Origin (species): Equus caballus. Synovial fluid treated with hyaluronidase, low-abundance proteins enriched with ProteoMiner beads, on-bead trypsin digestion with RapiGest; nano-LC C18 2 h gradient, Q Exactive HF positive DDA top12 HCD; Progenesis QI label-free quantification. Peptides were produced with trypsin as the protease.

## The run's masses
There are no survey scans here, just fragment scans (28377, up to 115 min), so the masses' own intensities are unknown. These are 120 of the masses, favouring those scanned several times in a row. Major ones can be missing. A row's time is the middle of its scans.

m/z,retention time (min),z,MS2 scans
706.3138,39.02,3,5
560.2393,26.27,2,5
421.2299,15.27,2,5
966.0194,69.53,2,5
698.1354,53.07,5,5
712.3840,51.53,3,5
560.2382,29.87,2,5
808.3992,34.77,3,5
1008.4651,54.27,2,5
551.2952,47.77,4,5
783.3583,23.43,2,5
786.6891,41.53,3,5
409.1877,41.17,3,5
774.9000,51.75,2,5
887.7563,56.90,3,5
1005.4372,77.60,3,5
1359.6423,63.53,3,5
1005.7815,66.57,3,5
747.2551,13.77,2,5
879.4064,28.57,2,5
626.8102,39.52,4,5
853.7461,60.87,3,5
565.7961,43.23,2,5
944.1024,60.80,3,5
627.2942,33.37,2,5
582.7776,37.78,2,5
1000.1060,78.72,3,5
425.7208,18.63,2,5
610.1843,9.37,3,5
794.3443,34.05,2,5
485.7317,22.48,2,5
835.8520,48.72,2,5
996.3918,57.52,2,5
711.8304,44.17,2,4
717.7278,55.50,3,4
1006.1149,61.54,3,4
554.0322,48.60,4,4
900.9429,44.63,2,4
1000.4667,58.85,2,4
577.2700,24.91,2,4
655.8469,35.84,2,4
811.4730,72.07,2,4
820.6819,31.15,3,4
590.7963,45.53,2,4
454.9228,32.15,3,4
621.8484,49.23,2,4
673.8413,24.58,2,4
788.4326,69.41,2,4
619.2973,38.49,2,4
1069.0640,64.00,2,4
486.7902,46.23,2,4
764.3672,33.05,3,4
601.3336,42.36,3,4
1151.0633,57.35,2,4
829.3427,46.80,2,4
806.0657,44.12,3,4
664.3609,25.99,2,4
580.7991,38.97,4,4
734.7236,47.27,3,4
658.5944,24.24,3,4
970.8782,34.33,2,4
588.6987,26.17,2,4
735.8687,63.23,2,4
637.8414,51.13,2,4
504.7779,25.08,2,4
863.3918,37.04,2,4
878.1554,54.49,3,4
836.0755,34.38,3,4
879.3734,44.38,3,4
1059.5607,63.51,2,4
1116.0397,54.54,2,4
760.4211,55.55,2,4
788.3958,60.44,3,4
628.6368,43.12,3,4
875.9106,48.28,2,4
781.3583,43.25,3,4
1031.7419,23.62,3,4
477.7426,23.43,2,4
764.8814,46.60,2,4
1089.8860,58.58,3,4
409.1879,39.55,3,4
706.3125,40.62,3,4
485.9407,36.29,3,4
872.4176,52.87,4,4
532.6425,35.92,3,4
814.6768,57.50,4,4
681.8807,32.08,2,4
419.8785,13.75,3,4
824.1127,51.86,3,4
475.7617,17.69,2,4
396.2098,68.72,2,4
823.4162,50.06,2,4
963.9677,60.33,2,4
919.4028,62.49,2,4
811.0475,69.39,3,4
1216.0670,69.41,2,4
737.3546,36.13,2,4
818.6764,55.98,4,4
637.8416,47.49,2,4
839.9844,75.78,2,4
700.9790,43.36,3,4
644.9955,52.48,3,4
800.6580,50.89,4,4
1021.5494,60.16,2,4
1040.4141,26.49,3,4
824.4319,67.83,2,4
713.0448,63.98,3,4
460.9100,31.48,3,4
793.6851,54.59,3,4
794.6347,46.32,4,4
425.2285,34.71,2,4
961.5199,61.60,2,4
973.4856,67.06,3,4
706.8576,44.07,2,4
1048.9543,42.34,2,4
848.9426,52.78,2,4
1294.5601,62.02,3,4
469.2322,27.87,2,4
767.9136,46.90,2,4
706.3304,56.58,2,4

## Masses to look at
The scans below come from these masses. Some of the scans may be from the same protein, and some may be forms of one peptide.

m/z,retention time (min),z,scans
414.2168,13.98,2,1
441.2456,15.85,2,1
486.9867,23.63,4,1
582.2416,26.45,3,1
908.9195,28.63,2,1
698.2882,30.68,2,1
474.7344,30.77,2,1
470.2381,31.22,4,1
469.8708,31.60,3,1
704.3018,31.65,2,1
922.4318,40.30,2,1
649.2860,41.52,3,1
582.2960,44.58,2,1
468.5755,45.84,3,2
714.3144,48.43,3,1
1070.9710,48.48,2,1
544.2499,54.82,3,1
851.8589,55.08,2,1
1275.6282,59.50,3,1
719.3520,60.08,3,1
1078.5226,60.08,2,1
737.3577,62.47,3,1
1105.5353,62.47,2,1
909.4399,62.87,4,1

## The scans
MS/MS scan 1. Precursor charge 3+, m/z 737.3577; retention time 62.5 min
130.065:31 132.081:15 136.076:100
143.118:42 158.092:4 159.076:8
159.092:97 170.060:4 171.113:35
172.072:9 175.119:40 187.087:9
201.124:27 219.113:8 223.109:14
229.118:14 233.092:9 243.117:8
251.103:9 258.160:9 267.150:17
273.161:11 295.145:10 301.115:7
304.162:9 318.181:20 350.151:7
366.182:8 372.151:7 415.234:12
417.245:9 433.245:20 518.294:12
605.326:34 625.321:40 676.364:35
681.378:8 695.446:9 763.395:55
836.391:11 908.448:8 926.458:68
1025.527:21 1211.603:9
Marked peaks:
m/z 136.076: immonium Y
m/z 143.118: a2+
m/z 158.092: y1-NH3+
m/z 159.076: internal-SA
m/z 159.092: immonium W
m/z 171.113: b2+
m/z 172.072: internal-GN
m/z 175.119: y1+
m/z 219.113: internal-FA
m/z 223.109: internal-YS-CO
m/z 233.092: internal-YS-H2O
m/z 251.103: internal-YS
m/z 267.150: internal-FF-CO
m/z 295.145: internal-FF
m/z 301.115: internal-GNE
m/z 304.162: y2+
m/z 318.181: b3+
m/z 350.151: internal-YW
m/z 366.182: internal-FFA
m/z 372.151: internal-AGNE
m/z 417.245: y3+
m/z 518.294: y4+
m/z 605.326: y5+
m/z 676.364: y6+
m/z 763.395: y7+
m/z 836.391: b8+
m/z 908.448: y8-H2O+
m/z 926.458: y8+
m/z 1025.527: y9+
m/z 1211.603: y10+
Peptide candidates:
1. AVFFAGNEYWVYSASTLER (confident)
From: 72 kDa type IV collagenase (MMP2, A0A3Q2H348)

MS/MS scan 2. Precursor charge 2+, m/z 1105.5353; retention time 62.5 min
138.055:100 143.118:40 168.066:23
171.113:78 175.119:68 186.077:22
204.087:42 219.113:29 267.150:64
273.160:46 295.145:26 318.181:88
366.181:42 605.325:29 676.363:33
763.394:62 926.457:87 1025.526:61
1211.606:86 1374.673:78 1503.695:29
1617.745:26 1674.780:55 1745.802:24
The same neutral mass as scan 1, in a different charge state and at about the same time. Shared peaks include that scan's b3+, y1+, y5+, y6+, y7+, y8+, y9+ and y10+.
Marked peaks:
m/z 143.118: a2+
m/z 171.113: b2+
m/z 175.119: y1+
m/z 219.113: internal-FA
m/z 267.150: internal-FF-CO
m/z 295.145: internal-FF
m/z 318.181: b3+
m/z 366.181: internal-FFA
m/z 605.325: y5+
m/z 676.363: y6+
m/z 763.394: y7+
m/z 926.457: y8+
m/z 1025.526: y9+
m/z 1211.606: y10+
m/z 1374.673: y11+
m/z 1617.745: y13+
m/z 1674.780: y14+
m/z 1745.802: y15+
Peptide candidates:
1. AVFFAGNEYWVYSASTLER (confident)
From: 72 kDa type IV collagenase (MMP2, A0A3Q2H348)

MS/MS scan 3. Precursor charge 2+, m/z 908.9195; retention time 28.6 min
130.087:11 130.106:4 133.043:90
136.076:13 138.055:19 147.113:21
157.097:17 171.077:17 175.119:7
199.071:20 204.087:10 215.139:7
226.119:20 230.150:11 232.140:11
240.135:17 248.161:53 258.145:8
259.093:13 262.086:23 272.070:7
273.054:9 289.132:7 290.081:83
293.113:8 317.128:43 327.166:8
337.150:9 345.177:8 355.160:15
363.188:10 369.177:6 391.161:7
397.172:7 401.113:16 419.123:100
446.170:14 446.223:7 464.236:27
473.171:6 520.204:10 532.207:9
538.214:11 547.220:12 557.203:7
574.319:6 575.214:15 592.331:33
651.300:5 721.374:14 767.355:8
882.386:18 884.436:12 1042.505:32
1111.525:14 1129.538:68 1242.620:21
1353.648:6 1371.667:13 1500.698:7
Marked peaks:
m/z 130.087: y1-NH3+
m/z 133.043: immonium C(cam)
m/z 136.076: immonium Y
m/z 147.113: y1+
m/z 157.097: b2+
m/z 230.150: y2-H2O+
m/z 240.135: internal-EK-H2O
m/z 248.161: y2+
m/z 258.145: internal-EK
m/z 259.093: internal-EE
m/z 262.086: internal-C[Carbamidomethyl]E-CO
m/z 272.070: internal-C[Carbamidomethyl]E-H2O
m/z 289.132: a3+
m/z 290.081: internal-C[Carbamidomethyl]E
m/z 293.113: internal-YE
m/z 317.128: b3+
m/z 345.177: y3-H2O+
m/z 363.188: y3+
m/z 401.113: internal-C[Carbamidomethyl]EE-H2O
m/z 419.123: internal-C[Carbamidomethyl]EE
m/z 446.170: b4+
m/z 446.223: y4-H2O+
m/z 464.236: y4+
m/z 532.207: internal-C[Carbamidomethyl]EEI
m/z 547.220: a5+
m/z 557.203: b5-H2O+
m/z 574.319: y5-H2O+
m/z 575.214: b5+
m/z 592.331: y5+
m/z 721.374: y6+
m/z 884.436: y7+
m/z 1042.505: y9+
m/z 1111.525: y10-H2O+
m/z 1129.538: y10+
m/z 1242.620: y11+
m/z 1353.648: y12-H2O+
m/z 1371.667: y12+
m/z 1500.698: y13+
Peptide candidates:
1. GVC[Carbamidomethyl]EEISGTYEKTDTK (confident)
From: Protein AMBP (AMBP, A0A5F5PEG5)

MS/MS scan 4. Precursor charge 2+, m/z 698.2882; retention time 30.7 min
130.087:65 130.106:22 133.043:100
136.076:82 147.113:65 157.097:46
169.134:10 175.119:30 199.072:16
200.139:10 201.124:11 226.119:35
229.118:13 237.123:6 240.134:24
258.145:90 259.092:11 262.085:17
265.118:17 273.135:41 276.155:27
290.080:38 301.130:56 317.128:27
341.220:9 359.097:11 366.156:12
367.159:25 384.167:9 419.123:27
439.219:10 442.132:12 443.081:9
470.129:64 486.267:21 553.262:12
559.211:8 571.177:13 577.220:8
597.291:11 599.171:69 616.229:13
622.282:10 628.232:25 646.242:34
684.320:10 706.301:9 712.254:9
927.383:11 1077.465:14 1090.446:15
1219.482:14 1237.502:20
Relative to scan 3, the neutral mass is about 421.26 Da lighter. Shared peaks include that scan's b2+, b3+ and y1+.
Marked peaks:
m/z 130.087: y1-NH3+
m/z 133.043: immonium C(cam)
m/z 136.076: immonium Y
m/z 147.113: y1+
m/z 157.097: b2+
m/z 201.124: internal-IS
m/z 237.123: internal-TY-CO
m/z 258.145: y2-H2O+
m/z 265.118: internal-TY
m/z 276.155: y2+
m/z 317.128: b3+
m/z 439.219: y3+
m/z 442.132: a4+
m/z 443.081: internal-C[Carbamidomethyl]E[Cation:Al]E
m/z 470.129: b4+
m/z 571.177: a5+
m/z 597.291: y5+
m/z 599.171: b5+
m/z 684.320: y6+
m/z 712.254: b6+
Peptide candidates:
1. GVC[Carbamidomethyl]EEISGTYEK, carrying an aluminium ion in place of three protons (+23.958 Da) at an undetermined site (probable)
From: Protein AMBP (AMBP, A0A5F5PEG5)

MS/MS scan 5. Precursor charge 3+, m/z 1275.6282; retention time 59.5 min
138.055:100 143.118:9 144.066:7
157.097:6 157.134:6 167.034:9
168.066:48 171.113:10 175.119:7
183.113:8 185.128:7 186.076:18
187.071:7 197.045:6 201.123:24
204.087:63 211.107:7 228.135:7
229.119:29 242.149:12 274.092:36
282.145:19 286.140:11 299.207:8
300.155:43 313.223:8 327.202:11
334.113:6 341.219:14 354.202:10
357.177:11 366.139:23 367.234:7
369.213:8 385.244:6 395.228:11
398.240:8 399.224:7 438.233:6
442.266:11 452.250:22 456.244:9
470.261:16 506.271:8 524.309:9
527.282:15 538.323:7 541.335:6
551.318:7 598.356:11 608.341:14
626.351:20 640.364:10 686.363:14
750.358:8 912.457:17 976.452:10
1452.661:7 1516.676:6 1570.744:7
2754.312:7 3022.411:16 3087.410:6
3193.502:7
Marked peaks:
m/z 175.119: y1+
m/z 201.123: a2+
m/z 211.107: b2-H2O+
m/z 229.119: b2+
m/z 242.149: internal-ALG
m/z 282.145: b3-H2O+
m/z 300.155: b3+
m/z 327.202: internal-LGVG
m/z 341.219: internal-VALG
m/z 367.234: internal-VGIP
m/z 385.244: internal-VTLA
m/z 395.228: b4-H2O+
m/z 442.266: a5+
m/z 452.250: b5-H2O+
m/z 470.261: b5+
m/z 506.271: y4+
m/z 551.318: b6-H2O+
m/z 598.356: a7+
m/z 608.341: b7-H2O+
m/z 626.351: b7+
m/z 686.363: y6-CH4SO+
m/z 750.358: y6+
m/z 912.457: y8-CH4SO+
m/z 976.452: y8+
m/z 1516.676: y13+
m/z 3022.411: y28-CH4SO+
Peptide candidates:
1. EVALGVGIPGDSIVTLADRGEC[Carbamidomethyl]VPGEQEPEPM[Oxidation]PFSR (unlikely)
From: Protein AMBP (AMBP, A0A5F5PEG5), if the peptide is right

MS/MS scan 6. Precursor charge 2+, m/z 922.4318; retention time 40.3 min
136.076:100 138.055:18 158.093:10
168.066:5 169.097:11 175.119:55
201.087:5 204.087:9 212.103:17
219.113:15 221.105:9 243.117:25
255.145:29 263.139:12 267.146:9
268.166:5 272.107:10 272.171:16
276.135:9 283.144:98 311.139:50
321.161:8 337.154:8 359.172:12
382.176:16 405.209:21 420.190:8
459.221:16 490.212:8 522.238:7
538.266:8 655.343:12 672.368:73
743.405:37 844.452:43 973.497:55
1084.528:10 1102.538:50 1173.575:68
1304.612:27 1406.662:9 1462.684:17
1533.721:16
Marked peaks:
m/z 136.076: immonium Y
m/z 158.093: y1-NH3+
m/z 169.097: internal-AP
m/z 175.119: y1+
m/z 201.087: internal-AE
m/z 219.113: internal-FA
m/z 268.166: internal-PAV
m/z 276.135: internal-FAG
m/z 283.144: a2+
m/z 311.139: b2+
m/z 382.176: b3+
m/z 405.209: y3+
m/z 522.238: b5-H2O+
m/z 655.343: y6-NH3+
m/z 672.368: y6+
m/z 743.405: y7+
m/z 844.452: y8+
m/z 973.497: y9+
m/z 1084.528: y10-H2O+
m/z 1102.538: y10+
m/z 1173.575: y11+
m/z 1304.612: y12+
m/z 1462.684: y14+
m/z 1533.721: y15+
Peptide candidates:
1. YFAGTMAEETAPAVTER (confident)
From: Regucalcin (RGN, A0A3Q2HW82)

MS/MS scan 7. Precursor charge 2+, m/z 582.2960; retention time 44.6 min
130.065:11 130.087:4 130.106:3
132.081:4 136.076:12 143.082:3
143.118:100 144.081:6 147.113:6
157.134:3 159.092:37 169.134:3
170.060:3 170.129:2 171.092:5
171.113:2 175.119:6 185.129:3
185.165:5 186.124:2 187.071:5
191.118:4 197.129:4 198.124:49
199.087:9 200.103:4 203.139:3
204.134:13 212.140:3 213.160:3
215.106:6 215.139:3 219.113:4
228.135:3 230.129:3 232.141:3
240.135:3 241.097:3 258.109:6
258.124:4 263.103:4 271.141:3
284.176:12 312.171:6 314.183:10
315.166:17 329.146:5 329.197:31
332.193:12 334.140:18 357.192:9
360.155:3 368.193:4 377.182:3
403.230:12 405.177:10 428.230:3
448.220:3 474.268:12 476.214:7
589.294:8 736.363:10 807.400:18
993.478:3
Marked peaks:
m/z 130.087: y1-NH3+
m/z 143.082: internal-AA
m/z 143.118: a1+
m/z 147.113: y1+
m/z 159.092: immonium W
m/z 171.113: b1+
m/z 186.124: y2-H2O+
m/z 187.071: internal-DA
m/z 191.118: internal-AF-CO
m/z 200.103: internal-AQ
m/z 204.134: y2+
m/z 219.113: internal-AF
m/z 230.129: internal-WA-CO
m/z 258.109: internal-DAA
m/z 258.124: internal-WA
m/z 263.103: internal-FD
m/z 271.141: internal-AAQ
m/z 314.183: y3-H2O+
m/z 315.166: y3-NH3+
m/z 329.197: a2+
m/z 332.193: y3+
m/z 334.140: internal-AFD
m/z 357.192: b2+
m/z 403.230: y4+
m/z 405.177: internal-AFDA
m/z 428.230: b3+
m/z 474.268: y5+
m/z 589.294: y6+
m/z 736.363: y7+
m/z 807.400: y8+
m/z 993.478: y9+
Peptide candidates:
1. [Carbamidomethyl]-LWAFDAAQGK (probable)
From: Protein AMBP (AMBP, A0A5F5PEG5)

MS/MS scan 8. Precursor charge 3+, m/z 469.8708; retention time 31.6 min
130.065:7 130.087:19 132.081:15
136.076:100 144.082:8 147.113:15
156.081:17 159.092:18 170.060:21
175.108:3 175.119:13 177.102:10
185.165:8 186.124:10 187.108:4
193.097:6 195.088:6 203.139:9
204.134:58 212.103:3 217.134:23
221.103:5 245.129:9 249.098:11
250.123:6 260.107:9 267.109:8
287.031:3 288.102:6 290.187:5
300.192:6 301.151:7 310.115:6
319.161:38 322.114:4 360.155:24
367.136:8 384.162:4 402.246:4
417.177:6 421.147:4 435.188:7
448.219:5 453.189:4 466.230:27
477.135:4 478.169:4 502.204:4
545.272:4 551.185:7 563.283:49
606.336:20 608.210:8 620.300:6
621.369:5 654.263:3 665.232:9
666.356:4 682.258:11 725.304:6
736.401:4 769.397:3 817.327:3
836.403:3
Marked peaks:
m/z 130.087: y1-NH3+
m/z 136.076: immonium Y
m/z 147.113: y1+
m/z 159.092: immonium W
m/z 186.124: y2-H2O+
m/z 187.108: y2-NH3+
m/z 195.088: internal-HG
m/z 204.134: y2+
m/z 217.134: internal-PF-CO
m/z 245.129: internal-PF
m/z 249.098: internal-EH-H2O
m/z 267.109: internal-EH
m/z 301.151: y3-H2O+
m/z 310.115: internal-HGD
m/z 319.161: y3+
m/z 360.155: internal-PFD
m/z 367.136: internal-HGDG
m/z 417.177: internal-PFDG
m/z 448.219: y4-H2O+
m/z 453.189: b3+
m/z 466.230: y4+
m/z 545.272: y5-H2O+
m/z 563.283: y5+
m/z 654.263: a6+
m/z 682.258: b6+
Peptide candidates:
1. WEHGDGYPFDGK (confident)
From: 72 kDa type IV collagenase (MMP2, A0A3Q2H348)

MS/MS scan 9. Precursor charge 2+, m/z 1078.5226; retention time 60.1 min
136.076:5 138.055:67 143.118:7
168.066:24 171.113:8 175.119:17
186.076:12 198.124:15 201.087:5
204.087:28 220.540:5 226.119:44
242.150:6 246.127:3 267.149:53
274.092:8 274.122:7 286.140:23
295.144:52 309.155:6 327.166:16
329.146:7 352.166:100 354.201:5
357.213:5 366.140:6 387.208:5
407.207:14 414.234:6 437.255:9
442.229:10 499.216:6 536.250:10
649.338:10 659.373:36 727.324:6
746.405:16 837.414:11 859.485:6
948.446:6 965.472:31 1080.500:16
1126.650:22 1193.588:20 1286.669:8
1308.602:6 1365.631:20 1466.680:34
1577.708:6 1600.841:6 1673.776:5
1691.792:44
Marked peaks:
m/z 143.118: internal-GL-CO
m/z 171.113: internal-GL
m/z 175.119: y1+
m/z 198.124: internal-PQ-CO
m/z 226.119: internal-PQ
m/z 267.149: a2+
m/z 286.140: internal-GDL
m/z 295.144: b2+
m/z 309.155: internal-PQT-H2O
m/z 327.166: internal-PQT
m/z 352.166: b3+
m/z 407.207: y3+
m/z 499.216: internal-PQTGD
m/z 536.250: y4+
m/z 649.338: y5+
m/z 837.414: y7+
m/z 948.446: y8-NH3+
m/z 965.472: y8+
m/z 1080.500: y9+
m/z 1193.588: y10+
m/z 1308.602: y11+
m/z 1365.631: y12+
m/z 1466.680: y13+
m/z 1577.708: y14-NH3+
m/z 1673.776: y15-H2O+
m/z 1691.792: y15+
Peptide candidates:
1. FFGLPQTGDLDQSTIETMR (confident)
From: 72 kDa type IV collagenase (MMP2, A0A3Q2H348)

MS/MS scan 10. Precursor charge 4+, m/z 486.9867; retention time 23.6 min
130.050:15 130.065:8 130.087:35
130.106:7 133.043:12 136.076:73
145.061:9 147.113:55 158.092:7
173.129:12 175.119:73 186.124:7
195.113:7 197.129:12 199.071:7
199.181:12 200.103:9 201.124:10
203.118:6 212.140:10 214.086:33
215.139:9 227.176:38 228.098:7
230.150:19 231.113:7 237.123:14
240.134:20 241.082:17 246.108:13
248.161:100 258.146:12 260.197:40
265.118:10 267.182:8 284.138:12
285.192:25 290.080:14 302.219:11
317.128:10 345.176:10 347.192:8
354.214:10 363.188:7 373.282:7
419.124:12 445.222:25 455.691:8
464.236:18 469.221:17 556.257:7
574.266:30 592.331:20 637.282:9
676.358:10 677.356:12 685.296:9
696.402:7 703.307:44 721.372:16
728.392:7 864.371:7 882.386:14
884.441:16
Against scan 3, the neutral mass is about 128.09 Da heavier. The peaks in common include scan 3's y1+, y2+, y3+, y4+, y5+, y6+ and y7+. Moved by the same mass: that scan's b2+ to 285.192 (b3+ here), b3+ to 445.222 (b4+ here), b4+ to 574.266 (b5+ here), b5+ to 703.307 (b6+ here).
Marked peaks:
m/z 130.087: y1-NH3+
m/z 133.043: immonium C(cam)
m/z 136.076: immonium Y
m/z 145.061: internal-SG
m/z 147.113: y1+
m/z 173.129: internal-IS-CO
m/z 186.124: b2+
m/z 201.124: internal-IS
m/z 228.098: internal-SGT-H2O
m/z 230.150: y2-H2O+
m/z 237.123: internal-TY-CO
m/z 240.134: internal-EK-H2O
m/z 246.108: internal-SGT
m/z 248.161: y2+
m/z 258.146: internal-EK
m/z 265.118: internal-TY
m/z 267.182: b3-H2O+
m/z 285.192: b3+
m/z 290.080: internal-C[Carbamidomethyl]E
m/z 317.128: internal-GVC[Carbamidomethyl]
m/z 345.176: y3-H2O+
m/z 363.188: y3+
m/z 419.124: internal-C[Carbamidomethyl]EE
m/z 445.222: b4+
m/z 464.236: y4+
m/z 556.257: b5-H2O+
m/z 574.266: b5+
m/z 592.331: y5+
m/z 685.296: b6-H2O+
m/z 703.307: b6+
m/z 721.372: y6+
m/z 884.441: y7+
Peptide candidates:
1. KGVC[Carbamidomethyl]EEISGTYEKTDTK (confident)
From: Protein AMBP (AMBP, A0A5F5PEG5)

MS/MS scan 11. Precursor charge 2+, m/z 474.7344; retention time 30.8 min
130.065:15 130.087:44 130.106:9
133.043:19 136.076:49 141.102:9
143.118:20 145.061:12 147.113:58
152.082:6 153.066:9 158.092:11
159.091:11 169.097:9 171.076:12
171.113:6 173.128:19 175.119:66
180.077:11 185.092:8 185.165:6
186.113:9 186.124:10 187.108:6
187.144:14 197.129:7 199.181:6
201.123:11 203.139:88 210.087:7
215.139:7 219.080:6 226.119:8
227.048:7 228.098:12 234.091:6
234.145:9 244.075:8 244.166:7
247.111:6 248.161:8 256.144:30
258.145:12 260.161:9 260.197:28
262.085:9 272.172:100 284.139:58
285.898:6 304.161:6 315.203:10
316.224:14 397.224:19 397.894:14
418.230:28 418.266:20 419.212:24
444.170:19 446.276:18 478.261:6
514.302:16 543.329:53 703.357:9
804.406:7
Marked peaks:
m/z 130.087: y1-NH3+
m/z 133.043: immonium C(cam)
m/z 145.061: b2+
m/z 147.113: y1+
m/z 159.091: immonium W
m/z 228.098: b3-H2O+
m/z 260.197: y2+
m/z 397.224: internal-PWL
m/z 444.170: internal-C[Carbamidomethyl]PW
m/z 446.276: y3+
m/z 543.329: y4+
m/z 703.357: y5+
m/z 804.406: y6+
Peptide candidates:
1. GSTC[Carbamidomethyl]PWLK (confident)
From: Protein AMBP (AMBP, A0A5F5PEG5)

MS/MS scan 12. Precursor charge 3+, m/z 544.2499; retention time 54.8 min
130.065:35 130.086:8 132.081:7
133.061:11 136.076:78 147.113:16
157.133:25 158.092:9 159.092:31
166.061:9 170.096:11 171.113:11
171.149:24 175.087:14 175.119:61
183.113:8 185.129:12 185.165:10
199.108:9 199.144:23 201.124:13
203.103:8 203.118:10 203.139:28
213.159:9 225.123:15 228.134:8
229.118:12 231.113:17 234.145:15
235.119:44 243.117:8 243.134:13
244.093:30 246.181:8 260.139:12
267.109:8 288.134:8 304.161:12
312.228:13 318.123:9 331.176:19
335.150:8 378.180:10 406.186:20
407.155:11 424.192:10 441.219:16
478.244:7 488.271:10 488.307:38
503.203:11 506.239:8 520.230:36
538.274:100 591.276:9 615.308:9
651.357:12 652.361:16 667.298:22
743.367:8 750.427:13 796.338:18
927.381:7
Marked peaks:
m/z 136.076: immonium Y
m/z 157.133: a2+
m/z 158.092: y1-NH3+
m/z 175.119: y1+
m/z 185.129: b2+
m/z 318.123: y2-NH3+
m/z 335.150: y2+
m/z 406.186: y3+
m/z 407.155: internal-DQY
m/z 503.203: y4-NH3+
m/z 520.230: y4+
m/z 591.276: b5+
m/z 667.298: y5+
m/z 796.338: y6+
m/z 927.381: y7+
Peptide candidates:
1. ALDQYLMEFNAC[Carbamidomethyl]R (confident)
From: Complement C8 alpha chain (C8A, A0A5F5PQS3)

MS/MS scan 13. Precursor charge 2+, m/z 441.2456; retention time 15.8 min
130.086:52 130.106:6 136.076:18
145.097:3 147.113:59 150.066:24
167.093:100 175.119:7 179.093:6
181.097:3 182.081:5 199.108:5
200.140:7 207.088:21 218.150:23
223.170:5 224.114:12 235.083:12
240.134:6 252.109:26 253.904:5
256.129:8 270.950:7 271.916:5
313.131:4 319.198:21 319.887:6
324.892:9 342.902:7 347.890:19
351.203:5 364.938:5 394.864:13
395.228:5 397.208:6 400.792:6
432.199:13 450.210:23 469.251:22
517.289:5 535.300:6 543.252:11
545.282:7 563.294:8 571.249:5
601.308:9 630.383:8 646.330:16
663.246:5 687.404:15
Marked peaks:
m/z 130.086: y1-NH3+
m/z 147.113: y1+
m/z 167.093: a1+
m/z 181.097: internal-PT-H2O
m/z 199.108: internal-PT
m/z 200.140: y2-H2O+
m/z 218.150: y2+
m/z 224.114: a2+
m/z 252.109: b2+
m/z 256.129: internal-GPT
m/z 319.198: y3+
m/z 432.199: b4-H2O+
m/z 450.210: b4+
m/z 535.300: a5+
m/z 545.282: b5-H2O+
m/z 563.294: b5+
m/z 630.383: y6+
m/z 646.330: b6-H2O+
m/z 687.404: y7+
Peptide candidates:
1. [Carbamidomethyl]-HGPTITAK (likely)
2. H[Carbamidomethyl]GPTITAK (unlikely)
Positional isomers that this scan does not fully resolve.
From: Protein AMBP (AMBP, A0A5F5PEG5)

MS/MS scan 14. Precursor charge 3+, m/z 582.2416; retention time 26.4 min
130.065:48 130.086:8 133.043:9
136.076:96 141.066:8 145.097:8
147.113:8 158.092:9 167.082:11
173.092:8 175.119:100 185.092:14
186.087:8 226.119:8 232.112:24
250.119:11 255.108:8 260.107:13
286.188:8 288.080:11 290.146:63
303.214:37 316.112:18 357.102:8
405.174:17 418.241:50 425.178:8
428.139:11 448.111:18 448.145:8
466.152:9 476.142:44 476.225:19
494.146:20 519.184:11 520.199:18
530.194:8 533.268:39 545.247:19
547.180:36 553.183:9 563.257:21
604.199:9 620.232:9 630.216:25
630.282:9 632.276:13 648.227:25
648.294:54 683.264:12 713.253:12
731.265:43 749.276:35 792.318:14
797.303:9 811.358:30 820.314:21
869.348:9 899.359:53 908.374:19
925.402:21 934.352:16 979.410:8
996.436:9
Marked peaks:
m/z 130.086: y1-NH3+
m/z 133.043: immonium C(cam)
m/z 136.076: immonium Y
m/z 145.097: internal-TA-CO
m/z 147.113: y1+
m/z 158.092: internal-AN-CO
m/z 167.082: internal-T[Dehydrated]T-H2O
m/z 173.092: internal-TA
m/z 185.092: internal-T[Dehydrated]T
m/z 186.087: internal-AN
m/z 286.188: y2-NH3+
m/z 303.214: y2+
m/z 316.112: b2-H2O+
m/z 418.241: y3+
m/z 476.142: b3-H2O+
m/z 533.268: y4+
m/z 547.180: b4-H2O+
m/z 620.232: a5+
m/z 630.216: b5-H2O+
m/z 630.282: y5-H2O+
m/z 648.227: b5+
m/z 648.294: y5+
m/z 731.265: b6-H2O+
m/z 749.276: b6+
m/z 792.318: a7+
m/z 811.358: y6+
m/z 820.314: b7+
m/z 908.374: y7-NH3+
m/z 925.402: y7+
m/z 934.352: b8+
m/z 979.410: y8-NH3+
m/z 996.436: y8+
Peptide candidates:
1. M[Oxidation]WC[Carbamidomethyl]AT[Dehydrated]TANYDDDRK (unlikely)
2. M[Oxidation]WC[Carbamidomethyl]ATT[Dehydrated]ANYDDDRK (unlikely)
Positional isomers that this scan does not fully resolve.
From: 72 kDa type IV collagenase (MMP2, A0A3Q2H348), if the peptide is right

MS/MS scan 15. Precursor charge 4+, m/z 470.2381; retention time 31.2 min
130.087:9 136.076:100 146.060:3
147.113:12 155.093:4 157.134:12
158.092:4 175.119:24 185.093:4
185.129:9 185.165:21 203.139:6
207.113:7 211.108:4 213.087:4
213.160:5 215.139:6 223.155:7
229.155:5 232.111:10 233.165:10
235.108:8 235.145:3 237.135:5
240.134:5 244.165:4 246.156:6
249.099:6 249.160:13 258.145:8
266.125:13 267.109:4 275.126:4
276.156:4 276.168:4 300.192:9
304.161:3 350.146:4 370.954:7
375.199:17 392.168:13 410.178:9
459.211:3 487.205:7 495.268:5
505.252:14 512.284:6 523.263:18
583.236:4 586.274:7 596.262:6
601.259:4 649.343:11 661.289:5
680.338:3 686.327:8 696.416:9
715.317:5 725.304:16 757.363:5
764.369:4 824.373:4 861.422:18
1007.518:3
Marked peaks:
m/z 130.087: y1-NH3+
m/z 136.076: immonium Y
m/z 147.113: y1+
m/z 157.134: internal-AL-CO
m/z 185.093: internal-PD-CO
m/z 185.129: internal-AL
m/z 207.113: internal-YA-CO
m/z 213.087: internal-PD
m/z 235.108: internal-YA
m/z 237.135: internal-HV
m/z 249.099: b2-NH3+
m/z 258.145: y2-H2O+
m/z 266.125: b2+
m/z 275.126: internal-HH
m/z 276.156: y2+
m/z 350.146: internal-PDH
m/z 392.168: b4-H2O+
m/z 410.178: b4+
m/z 487.205: internal-PDHH
m/z 495.268: a5+
m/z 505.252: b5-H2O+
m/z 512.284: y4+
m/z 523.263: b5+
m/z 586.274: internal-PDHHV
m/z 649.343: y5+
m/z 686.327: b6+
m/z 715.317: internal-PDHHVE
m/z 757.363: b7+
m/z 764.369: y6+
m/z 861.422: y7+
Peptide candidates:
1. HQGSLYALFPDHHVEK (confident)
From: Regucalcin (RGN, A0A3Q2HW82)

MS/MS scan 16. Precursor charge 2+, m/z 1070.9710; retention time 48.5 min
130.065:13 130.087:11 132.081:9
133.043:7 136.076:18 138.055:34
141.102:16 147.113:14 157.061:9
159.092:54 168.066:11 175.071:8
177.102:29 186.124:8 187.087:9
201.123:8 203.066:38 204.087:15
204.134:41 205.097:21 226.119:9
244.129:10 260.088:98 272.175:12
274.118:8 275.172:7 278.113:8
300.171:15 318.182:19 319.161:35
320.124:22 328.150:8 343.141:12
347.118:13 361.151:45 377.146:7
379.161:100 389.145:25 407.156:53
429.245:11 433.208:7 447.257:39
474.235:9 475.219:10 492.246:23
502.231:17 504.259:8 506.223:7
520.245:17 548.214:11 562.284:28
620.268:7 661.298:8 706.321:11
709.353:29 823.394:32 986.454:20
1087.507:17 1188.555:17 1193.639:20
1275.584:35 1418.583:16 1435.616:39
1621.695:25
Marked peaks:
m/z 130.087: y1-NH3+
m/z 133.043: immonium C(cam)
m/z 136.076: immonium Y
m/z 147.113: y1+
m/z 159.092: immonium W
m/z 175.071: a2+
m/z 177.102: internal-GF-CO
m/z 186.124: y2-H2O+
m/z 203.066: b2+
m/z 204.134: y2+
m/z 205.097: internal-GF
m/z 244.129: internal-DK
m/z 260.088: b3+
m/z 272.175: internal-LW-CO
m/z 278.113: internal-YN
m/z 300.171: internal-LW
m/z 318.182: internal-GFL
m/z 319.161: y3+
m/z 320.124: internal-DGF
m/z 347.118: internal-WC[Carbamidomethyl]
m/z 377.146: internal-NFD
m/z 379.161: a4+
m/z 389.145: b4-H2O+
m/z 407.156: b4+
m/z 429.245: y4-H2O+
m/z 433.208: internal-DGFL
m/z 447.257: y4+
m/z 492.246: a5+
m/z 502.231: b5-H2O+
m/z 504.259: internal-GFLW
m/z 506.223: internal-FDKD
m/z 520.245: b5+
m/z 562.284: y5+
m/z 706.321: b6+
m/z 709.353: y6+
m/z 823.394: y7+
m/z 986.454: y8+
m/z 1087.507: y9+
m/z 1188.555: y10+
m/z 1275.584: y11+
m/z 1418.583: y12-NH3+
m/z 1435.616: y12+
m/z 1621.695: y13+
Peptide candidates:
1. SDGFLWC[Carbamidomethyl]STTYNFDKDGK (confident)
From: 72 kDa type IV collagenase (MMP2, A0A3Q2H348)

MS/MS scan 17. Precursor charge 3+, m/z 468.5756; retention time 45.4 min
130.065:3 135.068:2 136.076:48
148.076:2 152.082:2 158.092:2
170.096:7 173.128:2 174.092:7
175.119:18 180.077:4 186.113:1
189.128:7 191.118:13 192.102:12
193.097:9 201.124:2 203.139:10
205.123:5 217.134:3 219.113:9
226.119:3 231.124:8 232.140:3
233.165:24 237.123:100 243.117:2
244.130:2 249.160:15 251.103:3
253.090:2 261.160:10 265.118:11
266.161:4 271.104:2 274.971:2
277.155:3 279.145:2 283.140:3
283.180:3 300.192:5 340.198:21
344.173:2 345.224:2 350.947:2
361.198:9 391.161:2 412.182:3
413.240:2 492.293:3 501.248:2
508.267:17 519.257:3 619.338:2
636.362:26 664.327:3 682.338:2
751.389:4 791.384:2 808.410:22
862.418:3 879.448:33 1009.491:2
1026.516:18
Marked peaks:
m/z 136.076: immonium Y
m/z 158.092: y1-NH3+
m/z 175.119: y1+
m/z 191.118: internal-FA-CO
m/z 219.113: internal-FA
m/z 233.165: internal-IF-CO
m/z 237.123: a2+
m/z 244.130: internal-DK
m/z 249.160: internal-YI-CO
m/z 261.160: internal-IF
m/z 265.118: b2+
m/z 277.155: internal-YI
m/z 344.173: y2-NH3+
m/z 361.198: y2+
m/z 391.161: internal-FAGD
m/z 508.267: y3+
m/z 619.338: y4-NH3+
m/z 636.362: y4+
m/z 751.389: y5+
m/z 791.384: y6-NH3+
m/z 808.410: y6+
m/z 862.418: y7-NH3+
m/z 879.448: y7+
m/z 1009.491: y8-NH3+
m/z 1026.516: y8+
Peptide candidates:
1. TYIFAGDKFWR (confident)
From: 72 kDa type IV collagenase (MMP2, A0A3Q2H348)

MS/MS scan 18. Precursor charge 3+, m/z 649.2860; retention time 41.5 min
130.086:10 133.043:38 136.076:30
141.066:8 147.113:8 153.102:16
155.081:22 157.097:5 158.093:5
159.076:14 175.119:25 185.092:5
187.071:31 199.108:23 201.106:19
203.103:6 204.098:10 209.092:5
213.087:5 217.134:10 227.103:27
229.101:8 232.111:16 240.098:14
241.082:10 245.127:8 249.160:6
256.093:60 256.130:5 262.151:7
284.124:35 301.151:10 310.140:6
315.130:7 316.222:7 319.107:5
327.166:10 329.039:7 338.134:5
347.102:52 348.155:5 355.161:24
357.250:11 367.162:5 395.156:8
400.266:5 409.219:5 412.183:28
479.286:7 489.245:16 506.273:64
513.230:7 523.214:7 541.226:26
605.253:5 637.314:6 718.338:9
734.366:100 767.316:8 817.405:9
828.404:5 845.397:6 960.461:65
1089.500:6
Marked peaks:
m/z 133.043: immonium C(cam)
m/z 155.081: internal-PG
m/z 158.093: y1-NH3+
m/z 159.076: a2+
m/z 175.119: y1+
m/z 187.071: b2+
m/z 199.108: internal-EP-CO
m/z 201.106: internal-PM-CO
m/z 209.092: internal-EP-H2O
m/z 227.103: internal-EP
m/z 229.101: internal-PM
m/z 245.127: y2-NH3+
m/z 262.151: y2+
m/z 284.124: internal-PGE
m/z 315.130: internal-GEQ
m/z 319.107: a3+
m/z 347.102: b3+
m/z 355.161: internal-QEP
m/z 409.219: y3+
m/z 412.183: internal-PGEQ
m/z 489.245: y4-NH3+
m/z 506.273: y4+
m/z 541.226: internal-PGEQE
m/z 637.314: y5+
m/z 734.366: y6+
m/z 845.397: y7-H2O+
m/z 960.461: y8+
m/z 1089.500: y9+
Peptide candidates:
1. GEC[Carbamidomethyl]VPGEQEPEPMPFSR (confident)
From: Protein AMBP (AMBP, A0A5F5PEG5)

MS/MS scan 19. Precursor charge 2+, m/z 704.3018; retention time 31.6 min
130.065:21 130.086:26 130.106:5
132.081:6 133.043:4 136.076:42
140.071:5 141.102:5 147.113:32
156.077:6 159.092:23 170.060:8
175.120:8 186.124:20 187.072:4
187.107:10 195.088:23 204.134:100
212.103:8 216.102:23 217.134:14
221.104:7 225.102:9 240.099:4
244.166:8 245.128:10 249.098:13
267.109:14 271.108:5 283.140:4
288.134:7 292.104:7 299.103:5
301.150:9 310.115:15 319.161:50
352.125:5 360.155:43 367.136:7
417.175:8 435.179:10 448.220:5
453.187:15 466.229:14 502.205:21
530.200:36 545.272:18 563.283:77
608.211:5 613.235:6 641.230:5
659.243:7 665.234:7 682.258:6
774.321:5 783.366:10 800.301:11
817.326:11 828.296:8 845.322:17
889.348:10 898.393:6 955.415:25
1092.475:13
The same neutral mass as scan 8, at another charge and at about the same time. Shared peaks include scan 8's b3+, b6+, y1+, y2+, y3+, y4+ and y5+.
Marked peaks:
m/z 130.086: y1-NH3+
m/z 136.076: immonium Y
m/z 147.113: y1+
m/z 159.092: immonium W
m/z 186.124: y2-H2O+
m/z 187.107: y2-NH3+
m/z 195.088: internal-HG
m/z 204.134: y2+
m/z 217.134: internal-PF-CO
m/z 245.128: internal-PF
m/z 249.098: internal-EH-H2O
m/z 267.109: internal-EH
m/z 288.134: a2+
m/z 301.150: y3-H2O+
m/z 310.115: internal-HGD
m/z 319.161: y3+
m/z 360.155: internal-PFD
m/z 367.136: internal-HGDG
m/z 417.175: internal-PFDG
m/z 435.179: b3-H2O+
m/z 448.220: y4-H2O+
m/z 453.187: b3+
m/z 466.229: y4+
m/z 545.272: y5-H2O+
m/z 563.283: y5+
m/z 682.258: b6+
m/z 783.366: y7+
m/z 817.326: a7+
m/z 845.322: b7+
m/z 898.393: y8+
m/z 955.415: y9+
m/z 1092.475: y10+
Peptide candidates:
1. WEHGDGYPFDGK (confident)
From: 72 kDa type IV collagenase (MMP2, A0A3Q2H348)

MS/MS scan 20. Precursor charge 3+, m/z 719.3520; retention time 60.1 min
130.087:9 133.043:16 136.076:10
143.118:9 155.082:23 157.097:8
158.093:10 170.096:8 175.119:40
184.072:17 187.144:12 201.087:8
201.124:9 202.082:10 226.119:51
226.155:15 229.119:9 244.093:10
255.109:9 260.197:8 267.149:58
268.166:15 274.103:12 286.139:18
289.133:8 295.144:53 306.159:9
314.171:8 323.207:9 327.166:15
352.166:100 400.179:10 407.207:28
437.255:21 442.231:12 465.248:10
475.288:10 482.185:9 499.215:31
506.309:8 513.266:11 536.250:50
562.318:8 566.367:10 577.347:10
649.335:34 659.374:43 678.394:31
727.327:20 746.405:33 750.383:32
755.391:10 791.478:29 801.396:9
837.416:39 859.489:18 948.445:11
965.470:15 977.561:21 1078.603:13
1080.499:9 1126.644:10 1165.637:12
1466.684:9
Same neutral mass as scan 9, at another charge and at about the same time. The peaks in common include scan 9's y1+, y3+, y4+, y5+, y7+, y8+, y9+ and y13+.
Marked peaks:
m/z 158.093: y1-NH3+
m/z 175.119: y1+
m/z 201.124: internal-DL-CO
m/z 226.119: internal-PQ
m/z 229.119: internal-DL
m/z 244.093: internal-DQ
m/z 267.149: a2+
m/z 268.166: internal-GLP
m/z 274.103: internal-TGD
m/z 286.139: internal-GDL
m/z 289.133: y2-NH3+
m/z 295.144: b2+
m/z 306.159: y2+
m/z 327.166: internal-PQT
m/z 352.166: b3+
m/z 407.207: y3+
m/z 437.255: a4+
m/z 465.248: b4+
m/z 499.215: internal-PQTGD
m/z 536.250: y4+
m/z 649.335: y5+
m/z 750.383: y6+
m/z 837.416: y7+
m/z 948.445: y8-NH3+
m/z 965.470: y8+
m/z 1080.499: y9+
m/z 1466.684: y13+
Peptide candidates:
1. FFGLPQTGDLDQSTIETMR (confident)
From: 72 kDa type IV collagenase (MMP2, A0A3Q2H348)
Another precursor seems to contribute: GGSASTWLTAFALR/2 at m/z 719.38, with b3+ 202.082, y4+ 506.309, y5+ 577.347, y6+ 678.394, y7+ 791.478, y8+ 977.561, y9+ 1078.603, y10+ 1165.637

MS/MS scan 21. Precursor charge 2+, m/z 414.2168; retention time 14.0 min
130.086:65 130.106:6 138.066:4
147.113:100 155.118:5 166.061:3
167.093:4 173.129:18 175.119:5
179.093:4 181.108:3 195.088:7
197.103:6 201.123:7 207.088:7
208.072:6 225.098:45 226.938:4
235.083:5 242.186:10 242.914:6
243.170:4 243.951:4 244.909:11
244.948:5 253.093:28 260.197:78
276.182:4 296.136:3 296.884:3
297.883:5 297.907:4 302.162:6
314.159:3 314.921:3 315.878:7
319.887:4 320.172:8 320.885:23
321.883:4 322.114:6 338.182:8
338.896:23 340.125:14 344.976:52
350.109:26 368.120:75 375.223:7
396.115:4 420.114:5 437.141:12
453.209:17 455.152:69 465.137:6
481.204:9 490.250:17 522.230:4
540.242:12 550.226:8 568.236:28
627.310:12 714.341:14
Marked peaks:
m/z 130.086: y1-NH3+
m/z 147.113: y1+
m/z 173.129: a2+
m/z 197.103: internal-SH-CO
m/z 201.123: b2+
m/z 207.088: internal-SH-H2O
m/z 225.098: internal-SH
m/z 242.186: y2-H2O+
m/z 243.170: y2-NH3+
m/z 253.093: internal-HD
m/z 260.197: y2+
m/z 314.159: y5++
m/z 320.172: b3-H2O+
m/z 322.114: internal-SHD-H2O
m/z 338.182: b3+
m/z 340.125: internal-SHD
m/z 368.120: internal-HDD
m/z 375.223: y3+
m/z 453.209: b4+
m/z 455.152: internal-SHDD
m/z 481.204: internal-HDDI
m/z 490.250: y4+
m/z 540.242: a5+
m/z 550.226: b5-H2O+
m/z 568.236: b5+
m/z 627.310: y5+
m/z 714.341: y6+
Peptide candidates:
1. LSHDDIK (confident)
From: 72 kDa type IV collagenase (MMP2, A0A3Q2H348)

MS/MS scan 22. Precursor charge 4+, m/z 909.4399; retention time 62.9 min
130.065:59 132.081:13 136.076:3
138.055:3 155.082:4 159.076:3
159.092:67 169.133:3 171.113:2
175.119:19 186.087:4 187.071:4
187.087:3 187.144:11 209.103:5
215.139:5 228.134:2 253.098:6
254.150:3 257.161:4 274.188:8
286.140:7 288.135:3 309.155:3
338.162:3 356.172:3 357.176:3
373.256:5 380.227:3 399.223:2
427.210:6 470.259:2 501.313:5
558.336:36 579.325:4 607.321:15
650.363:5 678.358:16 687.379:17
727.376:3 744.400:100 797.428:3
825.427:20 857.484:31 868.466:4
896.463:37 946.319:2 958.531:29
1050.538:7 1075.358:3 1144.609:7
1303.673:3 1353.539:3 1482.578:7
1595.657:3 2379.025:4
Marked peaks:
m/z 155.082: internal-PG
m/z 159.076: internal-GE-CO
m/z 159.092: immonium W
m/z 171.113: internal-GL
m/z 175.119: y1+
m/z 186.087: internal-GQ
m/z 187.071: internal-GE
m/z 187.144: internal-TL-CO
m/z 209.103: internal-AH
m/z 215.139: internal-TL
m/z 228.134: internal-QV
m/z 254.150: internal-PGV
m/z 257.161: y2-NH3+
m/z 274.188: y2+
m/z 286.140: b3+
m/z 288.135: internal-WT
m/z 309.155: internal-PGPG
m/z 356.172: internal-HAF
m/z 357.176: internal-LGEG
m/z 373.256: y3+
m/z 399.223: b4+
m/z 427.210: internal-AHAF
m/z 470.259: b5+
m/z 501.313: y4+
m/z 558.336: y5+
m/z 579.325: a6+
m/z 607.321: b6+
m/z 650.363: a7+
m/z 678.358: b7+
m/z 687.379: y6+
m/z 727.376: y7-NH3+
m/z 744.400: y7+
m/z 797.428: a8+
m/z 825.427: b8+
m/z 857.484: y8+
m/z 868.466: a9+
m/z 896.463: b9+
m/z 958.531: y9+
m/z 1050.538: b11+
m/z 1144.609: y10+
m/z 1303.673: b14+
Peptide candidates:
1. DGLLAHAFAPGPGVGGDSHFDDDELWTLGEGQVVR (confident)
From: 72 kDa type IV collagenase (MMP2, A0A3Q2H348)

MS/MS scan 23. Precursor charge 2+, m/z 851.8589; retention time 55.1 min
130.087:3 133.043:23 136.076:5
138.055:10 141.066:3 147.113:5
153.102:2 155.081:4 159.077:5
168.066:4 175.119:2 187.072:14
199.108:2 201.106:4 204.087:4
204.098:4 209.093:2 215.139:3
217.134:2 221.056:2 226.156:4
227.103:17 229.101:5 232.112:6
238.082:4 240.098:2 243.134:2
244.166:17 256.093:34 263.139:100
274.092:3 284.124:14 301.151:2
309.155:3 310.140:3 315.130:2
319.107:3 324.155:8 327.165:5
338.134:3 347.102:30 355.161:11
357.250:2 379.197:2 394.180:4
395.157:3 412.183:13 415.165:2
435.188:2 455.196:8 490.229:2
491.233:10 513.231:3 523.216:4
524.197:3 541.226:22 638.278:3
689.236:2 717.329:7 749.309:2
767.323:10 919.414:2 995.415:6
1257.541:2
Relative to scan 18, the neutral mass is about 243.13 Da lighter. Recurring here: that scan's b2+ and b3+. Moved by the same mass: that scan's y4+ to 263.139 (y2+ here), y5+ to 394.180 (y3+ here), y6+ to 491.233 (y4+ here), y8+ to 717.329 (y6+ here).
Marked peaks:
m/z 133.043: immonium C(cam)
m/z 159.077: a2+
m/z 187.072: b2+
m/z 263.139: y2+
m/z 284.124: internal-PGE
m/z 315.130: internal-GEQ
m/z 319.107: a3+
m/z 324.155: internal-PEP
m/z 347.102: b3+
m/z 355.161: internal-QEP
m/z 394.180: y3+
m/z 412.183: internal-PGEQ
m/z 455.196: internal-PEPM
m/z 491.233: y4+
m/z 541.226: internal-PGEQE
m/z 638.278: internal-PGEQEP
m/z 717.329: y6+
m/z 1257.541: y11+
Peptide candidates:
1. GEC[Carbamidomethyl]VPGEQEPEPMPF (confident)
From: Protein AMBP (AMBP, A0A5F5PEG5)

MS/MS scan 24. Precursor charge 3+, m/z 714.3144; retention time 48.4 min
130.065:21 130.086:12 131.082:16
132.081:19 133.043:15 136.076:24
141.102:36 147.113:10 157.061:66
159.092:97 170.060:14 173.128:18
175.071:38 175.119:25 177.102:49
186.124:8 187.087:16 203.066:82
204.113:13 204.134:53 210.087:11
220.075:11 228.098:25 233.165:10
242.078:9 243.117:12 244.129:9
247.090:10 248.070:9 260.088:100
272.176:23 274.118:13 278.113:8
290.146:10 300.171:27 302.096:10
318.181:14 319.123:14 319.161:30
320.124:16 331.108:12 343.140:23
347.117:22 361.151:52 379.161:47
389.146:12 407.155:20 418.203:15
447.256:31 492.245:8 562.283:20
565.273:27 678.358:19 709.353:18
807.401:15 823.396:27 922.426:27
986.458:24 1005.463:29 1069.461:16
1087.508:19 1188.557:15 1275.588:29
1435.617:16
The same neutral mass as scan 16, in a different charge state and at about the same time. Shared peaks include that scan's y5+, y6+, y7+, y8+, y9+, y10+, y11+ and y12+.
Marked peaks:
m/z 130.086: y1-NH3+
m/z 133.043: immonium C(cam)
m/z 136.076: immonium Y
m/z 147.113: y1+
m/z 159.092: immonium W
m/z 175.071: a2+
m/z 186.124: y2-H2O+
m/z 203.066: b2+
m/z 204.134: y2+
m/z 220.075: internal-C[Carbamidomethyl]S-CO
m/z 242.078: b3-H2O+
m/z 244.129: internal-DK
m/z 248.070: internal-C[Carbamidomethyl]S
m/z 260.088: b3+
m/z 272.176: internal-LW-CO
m/z 278.113: internal-YN
m/z 300.171: internal-LW
m/z 318.181: internal-GFL
m/z 319.123: internal-WC[Carbamidomethyl]-CO
m/z 319.161: y3+
m/z 320.124: internal-DGF
m/z 347.117: internal-WC[Carbamidomethyl]
m/z 379.161: a4+
m/z 389.146: b4-H2O+
m/z 407.155: b4+
m/z 447.256: y4+
m/z 562.283: y5+
m/z 709.353: y6+
m/z 823.396: y7+
m/z 986.458: y8+
m/z 1087.508: y9+
m/z 1188.557: y10+
m/z 1275.588: y11+
m/z 1435.617: y12+
Peptide candidates:
1. SDGFLWC[Carbamidomethyl]STTYNFDKDGK (confident)
From: 72 kDa type IV collagenase (MMP2, A0A3Q2H348)
Another precursor seems to contribute: ASSIM[Oxidation]DELFQDR/2 at m/z 714.33, with y1+ 175.119, y2+ 290.146, y3+ 418.203, y4+ 565.273, y5+ 678.358, y6+ 807.401, y7+ 922.426, y8+ 1069.461

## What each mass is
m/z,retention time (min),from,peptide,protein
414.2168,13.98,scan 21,LSHDDIK,MMP2
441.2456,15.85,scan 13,[Carbamidomethyl]-HGPTITAK (site uncertain),AMBP
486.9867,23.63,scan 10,KGVC[Carbamidomethyl]EEISGTYEKTDTK,AMBP
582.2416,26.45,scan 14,M[Oxidation]WC[Carbamidomethyl]AT[Dehydrated]TANYDDDRK (only a guess),"MMP2, if the peptide is right"
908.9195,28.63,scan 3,GVC[Carbamidomethyl]EEISGTYEKTDTK,AMBP
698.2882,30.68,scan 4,"GVC[Carbamidomethyl]EEISGTYEK, carrying an aluminium ion in place of three protons (+23.958 Da) at an undetermined site",AMBP
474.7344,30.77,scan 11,GSTC[Carbamidomethyl]PWLK,AMBP
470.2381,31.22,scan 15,HQGSLYALFPDHHVEK,RGN
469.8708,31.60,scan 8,WEHGDGYPFDGK,MMP2
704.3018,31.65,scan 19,WEHGDGYPFDGK,MMP2
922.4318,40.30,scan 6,YFAGTMAEETAPAVTER,RGN
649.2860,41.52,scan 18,GEC[Carbamidomethyl]VPGEQEPEPMPFSR,AMBP
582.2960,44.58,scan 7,[Carbamidomethyl]-LWAFDAAQGK,AMBP
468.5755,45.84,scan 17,TYIFAGDKFWR,MMP2
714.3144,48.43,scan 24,SDGFLWC[Carbamidomethyl]STTYNFDKDGK,MMP2
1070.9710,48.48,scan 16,SDGFLWC[Carbamidomethyl]STTYNFDKDGK,MMP2
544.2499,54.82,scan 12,ALDQYLMEFNAC[Carbamidomethyl]R,C8A
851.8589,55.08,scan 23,GEC[Carbamidomethyl]VPGEQEPEPMPF,AMBP
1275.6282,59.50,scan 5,EVALGVGIPGDSIVTLADRGEC[Carbamidomethyl]VPGEQEPEPM[Oxidation]PFSR (only a guess),"AMBP, if the peptide is right"
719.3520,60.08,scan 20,FFGLPQTGDLDQSTIETMR,MMP2
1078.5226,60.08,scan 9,FFGLPQTGDLDQSTIETMR,MMP2
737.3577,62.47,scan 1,AVFFAGNEYWVYSASTLER,MMP2
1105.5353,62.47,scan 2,AVFFAGNEYWVYSASTLER,MMP2
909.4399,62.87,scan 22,DGLLAHAFAPGPGVGGDSHFDDDELWTLGEGQVVR,MMP2

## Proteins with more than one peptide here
- Scans 1, 2, 8, 9, 16, 17, 19, 20, 21, 22 and 24: 7 peptides of 72 kDa type IV collagenase (MMP2, A0A3Q2H348). These scans cover residues 81-99, 177-223, 254-271, 434-440, 531-549 and 579-589 of its 659 residues. Scan 14 may belong here too.
- Scans 3, 4, 7, 10, 11, 13, 18 and 23: 8 peptides of Protein AMBP (AMBP, A0A5F5PEG5). These scans cover residues 50-57, 88-104, 142-149, 186-202 and 302-311 of its 352 residues. Scan 5 may belong here too.
- Scans 6 and 15: 2 peptides of Regucalcin (RGN, A0A3Q2HW82). These scans cover residues 113-145 of its 299 residues.